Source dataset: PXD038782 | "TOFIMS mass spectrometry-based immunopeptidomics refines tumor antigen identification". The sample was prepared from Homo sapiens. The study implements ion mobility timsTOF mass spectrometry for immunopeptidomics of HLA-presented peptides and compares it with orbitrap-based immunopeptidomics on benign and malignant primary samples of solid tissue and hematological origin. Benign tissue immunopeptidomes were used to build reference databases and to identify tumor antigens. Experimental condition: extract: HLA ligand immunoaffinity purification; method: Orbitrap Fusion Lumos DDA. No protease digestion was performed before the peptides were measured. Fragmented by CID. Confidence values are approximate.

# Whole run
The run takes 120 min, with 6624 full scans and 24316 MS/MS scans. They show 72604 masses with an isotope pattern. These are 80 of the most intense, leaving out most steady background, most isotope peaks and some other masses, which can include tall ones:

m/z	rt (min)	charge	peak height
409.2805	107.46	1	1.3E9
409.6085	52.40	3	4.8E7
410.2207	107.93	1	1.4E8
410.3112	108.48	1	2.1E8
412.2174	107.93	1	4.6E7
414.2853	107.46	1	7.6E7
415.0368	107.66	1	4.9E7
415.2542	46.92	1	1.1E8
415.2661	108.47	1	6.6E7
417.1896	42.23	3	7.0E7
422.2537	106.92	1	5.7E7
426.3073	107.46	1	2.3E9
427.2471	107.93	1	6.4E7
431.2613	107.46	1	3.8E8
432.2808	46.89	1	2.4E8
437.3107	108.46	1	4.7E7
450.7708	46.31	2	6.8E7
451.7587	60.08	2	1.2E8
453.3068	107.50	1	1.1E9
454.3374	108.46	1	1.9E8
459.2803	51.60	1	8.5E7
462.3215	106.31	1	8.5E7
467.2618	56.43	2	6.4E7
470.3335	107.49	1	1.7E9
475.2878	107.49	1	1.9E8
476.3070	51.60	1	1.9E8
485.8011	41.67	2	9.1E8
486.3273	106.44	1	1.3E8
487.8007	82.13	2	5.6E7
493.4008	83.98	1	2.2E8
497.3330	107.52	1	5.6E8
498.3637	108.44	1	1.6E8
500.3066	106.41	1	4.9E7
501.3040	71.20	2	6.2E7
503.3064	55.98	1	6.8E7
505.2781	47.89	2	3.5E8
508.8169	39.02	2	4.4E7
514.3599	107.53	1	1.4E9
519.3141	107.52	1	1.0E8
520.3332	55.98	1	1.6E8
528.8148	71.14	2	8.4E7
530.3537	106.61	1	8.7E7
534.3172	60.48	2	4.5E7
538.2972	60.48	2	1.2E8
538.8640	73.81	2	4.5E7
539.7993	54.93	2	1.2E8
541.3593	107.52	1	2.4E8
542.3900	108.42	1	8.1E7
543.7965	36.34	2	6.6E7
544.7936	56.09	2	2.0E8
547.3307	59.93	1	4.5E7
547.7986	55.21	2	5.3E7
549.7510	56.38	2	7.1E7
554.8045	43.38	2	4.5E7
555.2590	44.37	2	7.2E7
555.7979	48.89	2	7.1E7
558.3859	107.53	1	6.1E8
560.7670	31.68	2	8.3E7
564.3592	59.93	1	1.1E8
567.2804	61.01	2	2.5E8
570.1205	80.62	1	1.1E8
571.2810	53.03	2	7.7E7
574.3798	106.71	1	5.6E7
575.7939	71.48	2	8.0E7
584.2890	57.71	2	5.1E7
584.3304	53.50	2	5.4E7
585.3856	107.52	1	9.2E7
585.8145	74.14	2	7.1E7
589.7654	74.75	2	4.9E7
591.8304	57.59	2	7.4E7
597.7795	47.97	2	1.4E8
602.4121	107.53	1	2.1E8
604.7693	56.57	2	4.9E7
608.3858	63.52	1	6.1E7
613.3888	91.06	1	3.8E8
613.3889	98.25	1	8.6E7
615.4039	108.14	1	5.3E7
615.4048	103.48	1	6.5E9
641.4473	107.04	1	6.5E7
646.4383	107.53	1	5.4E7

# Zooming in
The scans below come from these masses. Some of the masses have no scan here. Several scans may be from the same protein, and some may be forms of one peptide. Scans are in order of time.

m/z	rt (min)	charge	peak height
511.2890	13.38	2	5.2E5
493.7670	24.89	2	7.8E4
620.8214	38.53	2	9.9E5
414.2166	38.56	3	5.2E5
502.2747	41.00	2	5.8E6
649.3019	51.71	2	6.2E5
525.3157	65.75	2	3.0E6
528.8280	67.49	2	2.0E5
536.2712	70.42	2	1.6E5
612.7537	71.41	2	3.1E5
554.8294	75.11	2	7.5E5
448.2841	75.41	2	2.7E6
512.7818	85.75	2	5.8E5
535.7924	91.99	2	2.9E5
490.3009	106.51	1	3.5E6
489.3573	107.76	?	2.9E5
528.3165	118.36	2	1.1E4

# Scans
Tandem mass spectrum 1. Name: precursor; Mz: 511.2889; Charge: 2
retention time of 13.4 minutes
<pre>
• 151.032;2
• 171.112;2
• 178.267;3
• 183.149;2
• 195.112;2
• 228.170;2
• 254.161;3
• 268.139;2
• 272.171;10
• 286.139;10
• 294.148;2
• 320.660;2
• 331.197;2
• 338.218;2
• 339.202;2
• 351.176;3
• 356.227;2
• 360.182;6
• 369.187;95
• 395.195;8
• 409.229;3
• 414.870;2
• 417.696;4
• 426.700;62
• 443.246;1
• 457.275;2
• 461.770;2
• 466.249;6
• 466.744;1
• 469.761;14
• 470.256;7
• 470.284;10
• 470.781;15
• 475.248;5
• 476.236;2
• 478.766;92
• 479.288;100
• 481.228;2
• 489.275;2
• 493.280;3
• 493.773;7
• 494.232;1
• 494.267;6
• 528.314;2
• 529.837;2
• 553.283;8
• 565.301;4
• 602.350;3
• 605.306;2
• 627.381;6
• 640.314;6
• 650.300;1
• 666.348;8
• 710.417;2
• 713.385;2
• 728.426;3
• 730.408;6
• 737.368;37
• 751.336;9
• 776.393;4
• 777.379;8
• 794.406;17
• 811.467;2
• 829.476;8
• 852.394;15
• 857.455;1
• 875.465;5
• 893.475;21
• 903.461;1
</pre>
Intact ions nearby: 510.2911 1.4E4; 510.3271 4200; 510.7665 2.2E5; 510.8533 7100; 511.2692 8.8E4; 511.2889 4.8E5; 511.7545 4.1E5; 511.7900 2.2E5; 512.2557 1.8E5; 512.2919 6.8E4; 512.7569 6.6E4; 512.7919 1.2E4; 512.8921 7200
Fragment ions:
294.148,y2
395.195,y3
494.267,y4
565.301,y5
666.348,y6
794.406,y7
893.475,y8
228.170,b2
356.227,b3
457.275,b4
528.314,b5
627.381,b6
728.426,b7
875.465,b8
331.197,y3-CH4SO
602.350,y6-CH4SO
730.408,y7-CH4SO
776.393,y7-H2O
777.379,y7-NH3
829.476,y8-CH4SO
338.218,b3-H2O
339.202,b3-NH3
710.417,b7-H2O
811.467,b8-CH4SO
857.455,b8-H2O
479.288,parent-CH4SO++
Proposed sequence: KVQTAVTM[Oxidation]K
Estimated confidence: 99%

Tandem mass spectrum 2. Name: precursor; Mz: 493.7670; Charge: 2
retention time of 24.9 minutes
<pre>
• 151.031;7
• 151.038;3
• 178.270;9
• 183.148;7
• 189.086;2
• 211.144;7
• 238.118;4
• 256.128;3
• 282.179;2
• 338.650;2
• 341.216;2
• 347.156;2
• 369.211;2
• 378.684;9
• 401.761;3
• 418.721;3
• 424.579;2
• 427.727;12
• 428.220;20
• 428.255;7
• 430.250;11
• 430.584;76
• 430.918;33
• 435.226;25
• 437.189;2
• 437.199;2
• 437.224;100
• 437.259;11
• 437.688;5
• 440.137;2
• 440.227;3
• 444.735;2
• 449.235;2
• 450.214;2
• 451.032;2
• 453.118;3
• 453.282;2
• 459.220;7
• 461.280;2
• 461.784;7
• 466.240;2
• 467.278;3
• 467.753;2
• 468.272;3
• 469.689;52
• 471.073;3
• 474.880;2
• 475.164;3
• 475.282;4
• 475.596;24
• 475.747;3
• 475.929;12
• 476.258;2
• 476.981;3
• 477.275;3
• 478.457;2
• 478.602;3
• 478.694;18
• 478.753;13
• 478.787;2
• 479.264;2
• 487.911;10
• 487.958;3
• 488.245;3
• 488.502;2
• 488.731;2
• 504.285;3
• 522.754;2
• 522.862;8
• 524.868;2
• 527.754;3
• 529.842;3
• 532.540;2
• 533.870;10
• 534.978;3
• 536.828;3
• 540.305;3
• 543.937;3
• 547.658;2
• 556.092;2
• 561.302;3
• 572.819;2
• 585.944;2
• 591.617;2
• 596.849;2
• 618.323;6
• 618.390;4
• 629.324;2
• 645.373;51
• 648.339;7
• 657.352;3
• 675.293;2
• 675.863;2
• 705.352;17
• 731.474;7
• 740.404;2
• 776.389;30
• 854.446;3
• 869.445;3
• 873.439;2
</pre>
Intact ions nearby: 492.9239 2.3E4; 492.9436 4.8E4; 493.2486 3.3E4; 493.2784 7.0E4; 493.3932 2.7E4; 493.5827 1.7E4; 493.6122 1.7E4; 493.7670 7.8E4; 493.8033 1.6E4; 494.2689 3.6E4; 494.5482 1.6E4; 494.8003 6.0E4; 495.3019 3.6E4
Fragment ions:
561.302,y5
618.323,y6
705.352,y7
776.389,y8
873.439,y9
437.224,y9++
211.144,b2
282.179,b3
369.211,b4
740.404,b8
869.445,b9
435.226,b9++
428.220,y9-H2O++
183.148,a2
341.216,a4
238.118,internal PAS-H2O
256.128,internal PAS
Proposed sequence: LPASGRSAEV
Estimated confidence: 99%

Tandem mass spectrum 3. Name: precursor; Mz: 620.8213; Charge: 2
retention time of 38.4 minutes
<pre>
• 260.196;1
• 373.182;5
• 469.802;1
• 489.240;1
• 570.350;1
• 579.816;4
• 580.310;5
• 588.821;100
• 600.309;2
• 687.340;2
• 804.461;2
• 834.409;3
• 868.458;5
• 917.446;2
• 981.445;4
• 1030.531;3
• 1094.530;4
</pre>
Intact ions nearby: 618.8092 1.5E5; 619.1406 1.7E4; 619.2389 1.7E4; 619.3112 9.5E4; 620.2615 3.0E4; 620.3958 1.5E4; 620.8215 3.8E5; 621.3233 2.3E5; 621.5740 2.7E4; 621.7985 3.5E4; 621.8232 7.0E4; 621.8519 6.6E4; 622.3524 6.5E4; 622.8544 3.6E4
Fragment ions:
260.196,y2
868.458,y7
373.182,b3
600.309,b5
687.340,b6
834.409,b7
981.445,b8
1094.530,b9
804.461,y7-CH4SO
917.446,b8-CH4SO
1030.531,b9-CH4SO
588.821,parent-CH4SO++
Proposed sequence: RTDNISFM[Oxidation]LK
Estimated confidence: 99%

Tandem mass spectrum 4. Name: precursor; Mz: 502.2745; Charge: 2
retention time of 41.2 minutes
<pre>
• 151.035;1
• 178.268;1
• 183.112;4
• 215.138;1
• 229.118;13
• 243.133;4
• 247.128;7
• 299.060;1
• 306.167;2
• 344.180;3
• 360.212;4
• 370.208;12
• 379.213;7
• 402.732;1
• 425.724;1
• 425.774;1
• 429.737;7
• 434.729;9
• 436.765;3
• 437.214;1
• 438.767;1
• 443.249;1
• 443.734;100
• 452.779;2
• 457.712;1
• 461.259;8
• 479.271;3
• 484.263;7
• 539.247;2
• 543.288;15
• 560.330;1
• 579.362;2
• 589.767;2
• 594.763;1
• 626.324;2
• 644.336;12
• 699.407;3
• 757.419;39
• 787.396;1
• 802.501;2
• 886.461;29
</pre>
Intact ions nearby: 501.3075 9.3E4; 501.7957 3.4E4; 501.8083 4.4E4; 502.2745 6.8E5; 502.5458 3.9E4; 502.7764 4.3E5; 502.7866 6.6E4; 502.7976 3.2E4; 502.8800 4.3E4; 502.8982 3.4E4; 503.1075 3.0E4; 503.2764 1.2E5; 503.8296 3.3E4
Fragment ions:
247.128,y2
360.212,y3
461.259,y4
560.330,y5
543.288,b5
644.336,b6
757.419,b7
379.213,b7++
886.461,b8
443.734,b8++
229.118,y2-H2O
443.249,y4-H2O
626.324,b6-H2O
370.208,b7-H2O++
434.729,b8-H2O++
215.138,internal TL
243.133,internal LE
344.180,internal TLE
Proposed sequence: RSAEVTLEV
Estimated confidence: 99%

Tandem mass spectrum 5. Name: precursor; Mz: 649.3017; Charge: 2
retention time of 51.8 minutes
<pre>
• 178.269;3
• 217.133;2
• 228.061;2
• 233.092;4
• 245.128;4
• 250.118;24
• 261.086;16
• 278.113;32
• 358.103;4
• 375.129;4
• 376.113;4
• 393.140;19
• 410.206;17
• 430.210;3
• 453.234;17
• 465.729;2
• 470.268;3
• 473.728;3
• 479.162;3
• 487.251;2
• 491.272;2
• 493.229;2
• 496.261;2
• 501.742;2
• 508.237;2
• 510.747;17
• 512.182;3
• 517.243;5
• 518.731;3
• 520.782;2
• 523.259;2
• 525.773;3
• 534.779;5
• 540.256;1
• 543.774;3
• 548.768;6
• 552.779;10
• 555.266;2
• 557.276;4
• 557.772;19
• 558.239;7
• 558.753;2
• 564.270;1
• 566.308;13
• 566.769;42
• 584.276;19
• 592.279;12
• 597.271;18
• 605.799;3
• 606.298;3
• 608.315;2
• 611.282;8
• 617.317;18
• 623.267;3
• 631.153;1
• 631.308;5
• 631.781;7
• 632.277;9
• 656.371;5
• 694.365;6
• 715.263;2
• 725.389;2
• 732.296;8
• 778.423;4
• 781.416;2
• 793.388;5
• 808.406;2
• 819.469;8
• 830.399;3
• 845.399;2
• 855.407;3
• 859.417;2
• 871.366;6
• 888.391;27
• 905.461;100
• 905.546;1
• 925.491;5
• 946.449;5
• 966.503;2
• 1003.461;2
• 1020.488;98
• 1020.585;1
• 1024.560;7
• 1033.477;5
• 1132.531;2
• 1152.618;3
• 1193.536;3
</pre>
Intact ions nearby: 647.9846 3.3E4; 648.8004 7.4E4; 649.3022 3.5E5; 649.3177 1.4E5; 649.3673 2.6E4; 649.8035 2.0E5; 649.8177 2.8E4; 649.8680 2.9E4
Fragment ions:
410.206,y3
566.308,y4
694.365,y5
808.406,y6
905.461,y7
453.234,y7++
1020.488,y8
510.747,y8++
592.279,y9++
278.113,b2
393.140,b3
732.296,b6
888.391,b7
493.229,b8++
1003.461,y8-NH3
501.742,y8-H2O++
261.086,b2-NH3
375.129,b3-H2O
376.113,b3-NH3
715.263,b6-NH3
871.366,b7-NH3
250.118,a2
217.133,internal PF-CO
245.128,internal PF
496.261,internal PNQR
Proposed sequence: NYDPNQRPFF
Estimated confidence: 99%

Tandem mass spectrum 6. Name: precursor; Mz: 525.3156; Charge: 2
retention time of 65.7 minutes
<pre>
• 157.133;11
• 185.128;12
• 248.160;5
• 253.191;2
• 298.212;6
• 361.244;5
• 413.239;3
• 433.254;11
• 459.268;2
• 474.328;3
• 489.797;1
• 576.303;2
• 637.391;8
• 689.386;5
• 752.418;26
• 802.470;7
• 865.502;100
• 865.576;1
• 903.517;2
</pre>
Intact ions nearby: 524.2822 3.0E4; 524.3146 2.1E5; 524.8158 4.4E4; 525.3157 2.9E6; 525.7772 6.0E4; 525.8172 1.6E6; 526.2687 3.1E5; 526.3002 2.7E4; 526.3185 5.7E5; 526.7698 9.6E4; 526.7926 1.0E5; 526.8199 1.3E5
Fragment ions:
248.160,y2
361.244,y3
474.328,y4
637.391,y5
752.418,y6
865.502,y7
433.254,y7++
489.797,y8++
185.128,b2
298.212,b3
413.239,b4
576.303,b5
689.386,b6
802.470,b7
903.517,b8
157.133,a2
Proposed sequence: AILDYLITK
Estimated confidence: 99%

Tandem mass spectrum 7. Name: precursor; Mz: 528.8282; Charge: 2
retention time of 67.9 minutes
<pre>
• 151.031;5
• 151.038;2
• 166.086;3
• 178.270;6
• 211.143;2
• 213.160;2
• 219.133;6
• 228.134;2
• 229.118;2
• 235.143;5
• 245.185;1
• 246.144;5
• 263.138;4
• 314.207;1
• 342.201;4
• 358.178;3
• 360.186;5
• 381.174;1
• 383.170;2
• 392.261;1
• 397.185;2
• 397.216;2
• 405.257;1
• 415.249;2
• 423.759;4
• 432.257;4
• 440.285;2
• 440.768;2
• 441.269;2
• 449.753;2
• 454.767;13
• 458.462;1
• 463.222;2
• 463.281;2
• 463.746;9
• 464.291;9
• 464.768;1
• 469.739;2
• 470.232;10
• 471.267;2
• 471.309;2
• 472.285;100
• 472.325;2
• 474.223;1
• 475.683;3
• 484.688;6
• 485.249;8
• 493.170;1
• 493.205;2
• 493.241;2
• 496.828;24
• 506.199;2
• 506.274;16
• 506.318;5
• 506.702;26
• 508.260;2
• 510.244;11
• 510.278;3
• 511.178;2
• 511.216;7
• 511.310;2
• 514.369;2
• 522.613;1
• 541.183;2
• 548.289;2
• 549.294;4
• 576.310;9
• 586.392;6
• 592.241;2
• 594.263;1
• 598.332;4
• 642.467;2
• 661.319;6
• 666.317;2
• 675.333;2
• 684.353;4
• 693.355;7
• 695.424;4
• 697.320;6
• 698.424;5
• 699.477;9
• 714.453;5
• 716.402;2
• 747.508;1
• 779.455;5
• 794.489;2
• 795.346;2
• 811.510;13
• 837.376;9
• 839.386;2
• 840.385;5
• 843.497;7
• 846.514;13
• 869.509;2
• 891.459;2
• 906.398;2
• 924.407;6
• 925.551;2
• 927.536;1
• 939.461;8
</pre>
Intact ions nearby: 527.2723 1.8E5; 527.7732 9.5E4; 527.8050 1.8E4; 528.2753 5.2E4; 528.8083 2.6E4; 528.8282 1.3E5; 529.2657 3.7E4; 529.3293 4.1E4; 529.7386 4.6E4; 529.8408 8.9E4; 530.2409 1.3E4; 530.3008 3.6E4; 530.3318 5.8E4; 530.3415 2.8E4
Fragment ions:
246.144,y2
586.392,y5
699.477,y6
846.514,y7
423.759,y7++
472.285,y8++
211.143,b2
358.178,b3
471.267,b4
698.424,b6
811.510,b7
925.551,b8
463.281,b8++
228.134,y2-H2O
229.118,y2-NH3
342.201,y3-NH3
440.285,y4-H2O
441.269,y4-NH3
415.249,y7-NH3++
747.508,b7-CH4SO
794.489,b7-NH3
454.767,b8-NH3++
496.828,parent-CH4SO++
Proposed sequence: LPM[Oxidation]LKVLNL
Estimated confidence: 99%

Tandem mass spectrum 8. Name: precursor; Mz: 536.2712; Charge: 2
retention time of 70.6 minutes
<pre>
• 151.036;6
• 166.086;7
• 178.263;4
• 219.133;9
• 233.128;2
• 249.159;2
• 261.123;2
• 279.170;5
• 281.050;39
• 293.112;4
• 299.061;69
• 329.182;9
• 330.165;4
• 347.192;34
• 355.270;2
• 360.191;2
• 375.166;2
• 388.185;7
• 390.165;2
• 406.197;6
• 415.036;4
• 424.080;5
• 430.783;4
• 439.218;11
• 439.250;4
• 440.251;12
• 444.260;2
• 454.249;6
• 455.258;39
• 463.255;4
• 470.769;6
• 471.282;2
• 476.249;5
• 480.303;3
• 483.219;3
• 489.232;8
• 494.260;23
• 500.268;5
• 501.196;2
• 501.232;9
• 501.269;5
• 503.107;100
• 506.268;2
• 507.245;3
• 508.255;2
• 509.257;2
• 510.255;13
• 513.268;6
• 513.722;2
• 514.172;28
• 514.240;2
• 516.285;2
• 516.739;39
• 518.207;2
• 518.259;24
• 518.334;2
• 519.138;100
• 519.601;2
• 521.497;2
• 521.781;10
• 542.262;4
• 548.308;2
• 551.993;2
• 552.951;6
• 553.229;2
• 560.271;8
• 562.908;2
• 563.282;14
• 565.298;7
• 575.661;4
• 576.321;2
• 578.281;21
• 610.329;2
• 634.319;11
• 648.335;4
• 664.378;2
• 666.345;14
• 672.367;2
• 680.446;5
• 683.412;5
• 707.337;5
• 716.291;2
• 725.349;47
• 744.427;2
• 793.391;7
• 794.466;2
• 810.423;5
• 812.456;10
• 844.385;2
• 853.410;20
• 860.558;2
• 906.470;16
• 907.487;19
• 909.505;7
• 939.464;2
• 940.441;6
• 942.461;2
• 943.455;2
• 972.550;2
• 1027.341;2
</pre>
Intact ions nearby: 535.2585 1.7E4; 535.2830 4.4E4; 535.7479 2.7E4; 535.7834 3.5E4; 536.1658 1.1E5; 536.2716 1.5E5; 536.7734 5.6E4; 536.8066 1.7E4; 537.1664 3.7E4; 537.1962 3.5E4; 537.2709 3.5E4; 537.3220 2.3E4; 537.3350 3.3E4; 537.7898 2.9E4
Fragment ions:
219.133,y2
347.192,y3
494.260,y4
565.298,y5
666.345,y6
293.112,b2
406.197,b3
507.245,b4
578.281,b5
725.349,b6
853.410,b7
940.441,b8
329.182,y3-H2O
330.165,y3-NH3
476.249,y4-H2O
648.335,y6-H2O
388.185,b3-H2O
489.232,b4-H2O
560.271,b5-H2O
707.337,b6-H2O
Proposed sequence: EYITAFQSI
Estimated confidence: 99%

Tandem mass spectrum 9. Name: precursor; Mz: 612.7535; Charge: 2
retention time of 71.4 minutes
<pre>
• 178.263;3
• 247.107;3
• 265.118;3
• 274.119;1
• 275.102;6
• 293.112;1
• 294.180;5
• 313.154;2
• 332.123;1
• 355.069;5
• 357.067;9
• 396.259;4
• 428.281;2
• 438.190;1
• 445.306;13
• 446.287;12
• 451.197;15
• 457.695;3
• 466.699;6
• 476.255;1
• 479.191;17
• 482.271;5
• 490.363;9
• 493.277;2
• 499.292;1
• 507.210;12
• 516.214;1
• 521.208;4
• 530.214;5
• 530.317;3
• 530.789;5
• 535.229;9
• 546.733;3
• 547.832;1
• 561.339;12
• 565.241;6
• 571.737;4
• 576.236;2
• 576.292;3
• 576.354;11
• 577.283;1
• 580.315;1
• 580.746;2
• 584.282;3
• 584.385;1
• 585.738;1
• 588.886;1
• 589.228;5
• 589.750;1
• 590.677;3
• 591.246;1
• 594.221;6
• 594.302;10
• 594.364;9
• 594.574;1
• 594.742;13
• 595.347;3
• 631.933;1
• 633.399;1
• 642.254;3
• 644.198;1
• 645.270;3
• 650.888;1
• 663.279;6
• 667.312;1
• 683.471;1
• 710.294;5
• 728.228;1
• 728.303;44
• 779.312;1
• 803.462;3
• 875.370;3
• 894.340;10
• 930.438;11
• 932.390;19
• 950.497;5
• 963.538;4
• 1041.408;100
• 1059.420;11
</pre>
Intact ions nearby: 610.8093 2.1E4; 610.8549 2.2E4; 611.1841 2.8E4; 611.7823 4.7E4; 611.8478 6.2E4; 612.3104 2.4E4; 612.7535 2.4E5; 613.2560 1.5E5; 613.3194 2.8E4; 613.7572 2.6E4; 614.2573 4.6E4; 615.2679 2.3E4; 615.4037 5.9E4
Fragment ions:
313.154,y2
565.241,y4
728.303,y5
875.370,y6
438.190,y6++
932.390,y7
466.699,y7++
293.112,b2
1059.420,b8
530.214,b8++
274.119,y4-H2O++
710.294,y5-H2O
457.695,y7-H2O++
275.102,b2-H2O
332.123,b3-H2O
479.191,b4-H2O
642.254,b5-H2O
779.312,b6-H2O
894.340,b7-H2O
1041.408,b8-H2O
521.208,b8-H2O++
265.118,a2
Proposed sequence: EYGFYHDFF
Estimated confidence: 99%

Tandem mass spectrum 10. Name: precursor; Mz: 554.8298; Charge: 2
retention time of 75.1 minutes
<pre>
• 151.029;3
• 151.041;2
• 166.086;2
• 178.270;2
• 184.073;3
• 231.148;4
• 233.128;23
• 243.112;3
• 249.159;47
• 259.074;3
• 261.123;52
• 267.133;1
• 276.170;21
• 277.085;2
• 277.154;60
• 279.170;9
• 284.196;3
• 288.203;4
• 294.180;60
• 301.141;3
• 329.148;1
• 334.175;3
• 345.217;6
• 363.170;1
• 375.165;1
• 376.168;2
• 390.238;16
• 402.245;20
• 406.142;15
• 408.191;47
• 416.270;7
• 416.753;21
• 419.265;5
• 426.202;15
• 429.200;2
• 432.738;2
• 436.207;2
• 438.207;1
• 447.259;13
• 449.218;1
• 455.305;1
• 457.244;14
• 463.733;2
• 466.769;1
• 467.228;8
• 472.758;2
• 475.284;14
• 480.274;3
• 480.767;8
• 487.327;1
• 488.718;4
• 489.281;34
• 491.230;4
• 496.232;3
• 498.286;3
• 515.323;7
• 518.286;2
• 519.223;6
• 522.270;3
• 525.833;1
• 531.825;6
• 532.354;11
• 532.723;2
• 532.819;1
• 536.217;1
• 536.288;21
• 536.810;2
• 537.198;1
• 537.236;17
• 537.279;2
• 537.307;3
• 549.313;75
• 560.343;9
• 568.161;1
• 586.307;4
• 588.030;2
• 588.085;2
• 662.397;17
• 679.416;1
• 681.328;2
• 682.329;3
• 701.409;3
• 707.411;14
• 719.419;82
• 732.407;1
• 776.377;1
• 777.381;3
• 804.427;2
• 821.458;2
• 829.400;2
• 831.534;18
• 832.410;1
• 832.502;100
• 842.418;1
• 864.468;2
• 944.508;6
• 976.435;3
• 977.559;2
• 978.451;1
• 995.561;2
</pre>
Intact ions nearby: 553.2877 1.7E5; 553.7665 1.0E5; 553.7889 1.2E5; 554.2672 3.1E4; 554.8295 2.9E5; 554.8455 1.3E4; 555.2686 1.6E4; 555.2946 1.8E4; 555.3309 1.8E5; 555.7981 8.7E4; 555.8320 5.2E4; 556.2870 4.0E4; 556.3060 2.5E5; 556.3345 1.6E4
Fragment ions:
288.203,y2
402.245,y3
549.313,y4
662.397,y5
719.419,y6
832.502,y7
416.753,y7++
995.561,y8
498.286,y8++
277.154,b2
390.238,b3
447.259,b4
560.343,b5
707.411,b6
821.458,b7
977.559,b8
489.281,b8++
804.427,b7-NH3
480.274,b8-H2O++
480.767,b8-NH3++
249.159,a2
419.265,a4
679.416,a6
284.196,internal LGL
334.175,internal YLG
Proposed sequence: LYLGLFNRL
Estimated confidence: 99%

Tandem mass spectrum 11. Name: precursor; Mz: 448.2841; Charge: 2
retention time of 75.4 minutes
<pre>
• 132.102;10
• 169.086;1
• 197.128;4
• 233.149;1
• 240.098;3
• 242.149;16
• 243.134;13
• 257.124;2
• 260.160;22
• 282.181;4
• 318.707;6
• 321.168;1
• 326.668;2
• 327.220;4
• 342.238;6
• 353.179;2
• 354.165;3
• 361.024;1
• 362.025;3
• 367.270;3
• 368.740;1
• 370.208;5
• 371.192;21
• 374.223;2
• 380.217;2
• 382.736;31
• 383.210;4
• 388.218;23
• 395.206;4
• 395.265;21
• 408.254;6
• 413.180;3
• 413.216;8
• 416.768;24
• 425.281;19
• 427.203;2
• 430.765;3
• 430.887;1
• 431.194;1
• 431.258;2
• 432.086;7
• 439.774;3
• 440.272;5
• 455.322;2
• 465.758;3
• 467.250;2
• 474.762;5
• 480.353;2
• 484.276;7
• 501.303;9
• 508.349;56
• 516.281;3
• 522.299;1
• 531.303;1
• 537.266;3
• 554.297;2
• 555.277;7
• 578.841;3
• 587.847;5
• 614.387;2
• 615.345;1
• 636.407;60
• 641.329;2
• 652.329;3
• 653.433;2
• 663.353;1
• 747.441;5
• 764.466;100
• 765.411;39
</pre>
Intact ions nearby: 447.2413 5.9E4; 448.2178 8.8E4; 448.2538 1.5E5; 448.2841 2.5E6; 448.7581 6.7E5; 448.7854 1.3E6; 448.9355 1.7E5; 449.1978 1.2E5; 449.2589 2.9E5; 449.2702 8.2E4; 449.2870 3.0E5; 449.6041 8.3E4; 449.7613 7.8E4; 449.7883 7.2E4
Fragment ions:
132.102,y1
260.160,y2
388.218,y3
501.303,y4
614.387,y5
282.181,b3
395.265,b4
508.349,b5
636.407,b6
764.466,b7
242.149,y2-H2O
243.134,y2-NH3
370.208,y3-H2O
371.192,y3-NH3
484.276,y4-NH3
747.441,b7-NH3
367.270,a4
480.353,a5
439.774,parent-NH3++
257.124,internal QQ
Proposed sequence: LPALLQQL
Estimated confidence: 50%
Other candidates: LPALLQQI - 50%
I/L variants: identical fragment masses.

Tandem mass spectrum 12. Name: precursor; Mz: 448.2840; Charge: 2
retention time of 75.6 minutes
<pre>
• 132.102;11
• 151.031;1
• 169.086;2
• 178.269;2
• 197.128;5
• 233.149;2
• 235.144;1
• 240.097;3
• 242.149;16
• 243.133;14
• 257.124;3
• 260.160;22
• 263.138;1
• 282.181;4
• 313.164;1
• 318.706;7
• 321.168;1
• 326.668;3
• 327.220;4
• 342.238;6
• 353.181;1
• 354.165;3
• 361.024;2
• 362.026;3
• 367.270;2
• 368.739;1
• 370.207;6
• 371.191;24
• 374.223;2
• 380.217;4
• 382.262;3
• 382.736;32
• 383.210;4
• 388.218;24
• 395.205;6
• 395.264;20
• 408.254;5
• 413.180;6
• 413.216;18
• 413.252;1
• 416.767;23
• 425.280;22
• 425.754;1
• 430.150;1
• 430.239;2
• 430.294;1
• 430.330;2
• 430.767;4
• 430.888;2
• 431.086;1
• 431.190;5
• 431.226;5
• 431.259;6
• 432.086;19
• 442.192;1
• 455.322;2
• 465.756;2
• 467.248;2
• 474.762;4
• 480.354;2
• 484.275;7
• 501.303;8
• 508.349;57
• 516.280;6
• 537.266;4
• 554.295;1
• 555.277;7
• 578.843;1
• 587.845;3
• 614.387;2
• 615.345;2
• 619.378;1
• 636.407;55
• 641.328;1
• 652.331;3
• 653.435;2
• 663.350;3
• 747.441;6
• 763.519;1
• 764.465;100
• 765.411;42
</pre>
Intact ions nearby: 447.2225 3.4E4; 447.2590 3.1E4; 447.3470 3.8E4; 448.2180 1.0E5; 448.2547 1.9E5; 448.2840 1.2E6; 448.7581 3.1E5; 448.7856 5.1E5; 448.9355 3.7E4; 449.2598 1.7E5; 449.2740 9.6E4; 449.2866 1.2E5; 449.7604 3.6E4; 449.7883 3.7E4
Fragment ions:
132.102,y1
260.160,y2
388.218,y3
501.303,y4
614.387,y5
282.181,b3
395.264,b4
508.349,b5
636.407,b6
764.465,b7
242.149,y2-H2O
243.133,y2-NH3
370.207,y3-H2O
371.191,y3-NH3
484.275,y4-NH3
619.378,b6-NH3
747.441,b7-NH3
367.270,a4
480.354,a5
257.124,internal QQ
Proposed sequence: LPALLQQL
Estimated confidence: 50%
Other candidates: LPALLQQI - 50%
I/L variants: identical fragment masses.

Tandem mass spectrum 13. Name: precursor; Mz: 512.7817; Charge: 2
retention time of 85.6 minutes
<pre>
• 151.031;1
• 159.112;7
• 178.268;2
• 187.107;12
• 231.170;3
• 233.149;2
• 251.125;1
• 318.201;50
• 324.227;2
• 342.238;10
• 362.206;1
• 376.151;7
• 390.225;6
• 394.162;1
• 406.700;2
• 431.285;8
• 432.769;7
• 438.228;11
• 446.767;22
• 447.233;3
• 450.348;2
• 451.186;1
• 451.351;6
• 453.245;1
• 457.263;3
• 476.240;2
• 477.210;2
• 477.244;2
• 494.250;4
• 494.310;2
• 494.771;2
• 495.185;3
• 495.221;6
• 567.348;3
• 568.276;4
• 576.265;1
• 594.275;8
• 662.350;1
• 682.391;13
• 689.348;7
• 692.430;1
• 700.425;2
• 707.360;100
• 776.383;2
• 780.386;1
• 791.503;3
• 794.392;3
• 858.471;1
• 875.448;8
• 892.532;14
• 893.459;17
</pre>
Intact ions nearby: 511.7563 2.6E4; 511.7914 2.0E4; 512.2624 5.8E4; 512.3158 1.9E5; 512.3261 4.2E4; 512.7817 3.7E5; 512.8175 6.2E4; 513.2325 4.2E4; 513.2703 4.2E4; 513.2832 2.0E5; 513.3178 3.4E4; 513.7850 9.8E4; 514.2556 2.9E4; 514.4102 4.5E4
Fragment ions:
231.170,y2
318.201,y3
431.285,y4
394.162,b3
594.275,b5
707.360,b6
794.392,b7
893.459,b8
376.151,b3-H2O
576.265,b5-H2O
689.348,b6-H2O
776.383,b7-H2O
875.448,b8-H2O
159.112,internal SV-CO
187.107,internal SV
Proposed sequence: TYEVTLSVI
Estimated confidence: 90%
Further peaks fit a co-eluting peptide: VPIFPQPLI (2+), giving y3 342.238, y5 567.348, b6 682.391, b8 892.532

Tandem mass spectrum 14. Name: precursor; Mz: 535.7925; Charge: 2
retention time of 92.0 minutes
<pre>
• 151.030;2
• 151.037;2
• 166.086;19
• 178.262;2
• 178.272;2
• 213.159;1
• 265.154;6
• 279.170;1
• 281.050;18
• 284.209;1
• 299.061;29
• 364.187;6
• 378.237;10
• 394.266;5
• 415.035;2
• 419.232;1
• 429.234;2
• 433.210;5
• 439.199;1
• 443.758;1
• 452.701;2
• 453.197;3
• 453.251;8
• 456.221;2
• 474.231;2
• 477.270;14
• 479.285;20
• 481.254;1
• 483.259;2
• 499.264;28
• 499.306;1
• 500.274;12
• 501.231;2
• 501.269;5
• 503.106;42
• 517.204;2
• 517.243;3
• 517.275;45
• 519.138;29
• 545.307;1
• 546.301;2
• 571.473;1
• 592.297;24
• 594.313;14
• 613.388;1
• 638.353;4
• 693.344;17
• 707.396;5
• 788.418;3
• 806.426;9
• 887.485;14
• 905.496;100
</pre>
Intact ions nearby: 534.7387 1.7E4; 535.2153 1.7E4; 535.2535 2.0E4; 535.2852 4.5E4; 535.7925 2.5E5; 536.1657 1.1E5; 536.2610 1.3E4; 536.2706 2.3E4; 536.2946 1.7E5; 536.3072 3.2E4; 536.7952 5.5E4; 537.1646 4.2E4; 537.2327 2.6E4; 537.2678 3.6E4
Fragment ions:
166.086,y1
265.154,y2
378.237,y3
479.285,y4
594.313,y5
707.396,y6
364.187,b3
477.270,b4
592.297,b5
693.344,b6
806.426,b7
905.496,b8
788.418,b7-H2O
887.485,b8-H2O
213.159,internal LV
429.234,internal DTLV
Proposed sequence: SYILDTLVF
Estimated confidence: 99%

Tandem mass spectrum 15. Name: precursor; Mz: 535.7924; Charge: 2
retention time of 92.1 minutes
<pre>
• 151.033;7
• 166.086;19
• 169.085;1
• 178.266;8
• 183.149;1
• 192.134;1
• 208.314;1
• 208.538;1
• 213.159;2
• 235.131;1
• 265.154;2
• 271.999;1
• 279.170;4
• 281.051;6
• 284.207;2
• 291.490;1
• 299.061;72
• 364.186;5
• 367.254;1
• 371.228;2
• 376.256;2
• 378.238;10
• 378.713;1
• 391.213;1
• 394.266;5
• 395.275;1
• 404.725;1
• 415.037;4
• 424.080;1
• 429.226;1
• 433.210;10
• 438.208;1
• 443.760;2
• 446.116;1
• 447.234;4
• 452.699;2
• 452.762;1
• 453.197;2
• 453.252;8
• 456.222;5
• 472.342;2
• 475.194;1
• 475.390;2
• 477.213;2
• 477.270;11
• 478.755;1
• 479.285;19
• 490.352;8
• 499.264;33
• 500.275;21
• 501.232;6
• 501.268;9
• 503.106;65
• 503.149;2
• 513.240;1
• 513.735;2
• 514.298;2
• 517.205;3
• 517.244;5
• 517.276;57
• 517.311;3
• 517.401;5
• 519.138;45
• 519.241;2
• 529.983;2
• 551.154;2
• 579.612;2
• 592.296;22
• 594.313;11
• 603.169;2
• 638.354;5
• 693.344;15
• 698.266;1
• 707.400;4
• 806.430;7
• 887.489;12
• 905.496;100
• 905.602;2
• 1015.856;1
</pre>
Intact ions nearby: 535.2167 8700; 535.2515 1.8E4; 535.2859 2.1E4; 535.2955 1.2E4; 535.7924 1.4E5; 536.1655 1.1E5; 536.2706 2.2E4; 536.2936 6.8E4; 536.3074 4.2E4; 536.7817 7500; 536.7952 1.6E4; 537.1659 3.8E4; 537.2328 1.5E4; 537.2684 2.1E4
The same precursor as scan 14 and at about the same time. The peaks in common include scan 14's b7, b8, y1, y2, y3, y4, y5 and y6.
Fragment ions:
166.086,y1
265.154,y2
378.238,y3
479.285,y4
594.313,y5
707.400,y6
364.186,b3
477.270,b4
592.296,b5
693.344,b6
806.430,b7
905.496,b8
887.489,b8-H2O
Proposed sequence: SYILDTLVF
Estimated confidence: 99%

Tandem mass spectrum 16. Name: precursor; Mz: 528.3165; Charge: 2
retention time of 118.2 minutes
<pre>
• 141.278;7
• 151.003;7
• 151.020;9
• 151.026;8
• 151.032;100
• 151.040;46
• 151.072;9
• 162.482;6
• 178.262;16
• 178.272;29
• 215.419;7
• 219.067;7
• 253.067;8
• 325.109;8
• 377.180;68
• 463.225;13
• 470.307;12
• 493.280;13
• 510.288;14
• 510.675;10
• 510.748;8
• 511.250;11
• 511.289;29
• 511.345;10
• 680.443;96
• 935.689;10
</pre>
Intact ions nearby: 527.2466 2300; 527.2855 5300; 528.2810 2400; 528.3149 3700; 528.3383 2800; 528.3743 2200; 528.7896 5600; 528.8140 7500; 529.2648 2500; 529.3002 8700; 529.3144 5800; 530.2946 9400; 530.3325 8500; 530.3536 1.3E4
Fragment ions: nothing assigned
Proposed sequence: unidentified

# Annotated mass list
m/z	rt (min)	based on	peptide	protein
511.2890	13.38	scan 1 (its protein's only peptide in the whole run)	KVQTAVTM[Oxidation]K	CHMP1A (rests on one peptide)
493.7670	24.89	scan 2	LPASGRSAEV	TAPBP
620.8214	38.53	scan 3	RTDNISFM[Oxidation]LK	JAK1
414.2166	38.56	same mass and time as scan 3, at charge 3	RTDNISFM[Oxidation]LK	JAK1
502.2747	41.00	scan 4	RSAEVTLEV	TAPBP
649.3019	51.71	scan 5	NYDPNQRPFF	JAK1
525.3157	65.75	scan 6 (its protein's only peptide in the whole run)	AILDYLITK	DICER1 (rests on one peptide)
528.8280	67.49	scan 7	LPM[Oxidation]LKVLNL	TLR3
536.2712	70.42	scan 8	EYITAFQSI	UBE3C
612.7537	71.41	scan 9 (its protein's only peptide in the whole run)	EYGFYHDFF	TARS2 (rests on one peptide)
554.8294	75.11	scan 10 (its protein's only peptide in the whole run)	LYLGLFNRL	SMARCAD1 (rests on one peptide)
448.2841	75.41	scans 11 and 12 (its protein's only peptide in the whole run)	LPALLQQL (I or L uncertain)	RAD23A (or a close relative) (rests on one peptide)
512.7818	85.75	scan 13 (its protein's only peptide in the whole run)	TYEVTLSVI	CDH23 (rests on one peptide)
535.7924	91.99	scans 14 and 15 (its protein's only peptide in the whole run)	SYILDTLVF	TNPO2 (rests on one peptide)
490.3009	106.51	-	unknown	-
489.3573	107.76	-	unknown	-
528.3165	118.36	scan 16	unknown	-

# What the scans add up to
- Scans 2 and 4: 2 peptides of Tapasin (TAPBP, O15533). These scans cover residues 389-402 of its 448 residues.
- Scans 3 and 5: 2 peptides of Tyrosine-protein kinase JAK1 (JAK1, P23458). These scans cover residues 532-541 and 829-838 of its 1154 residues.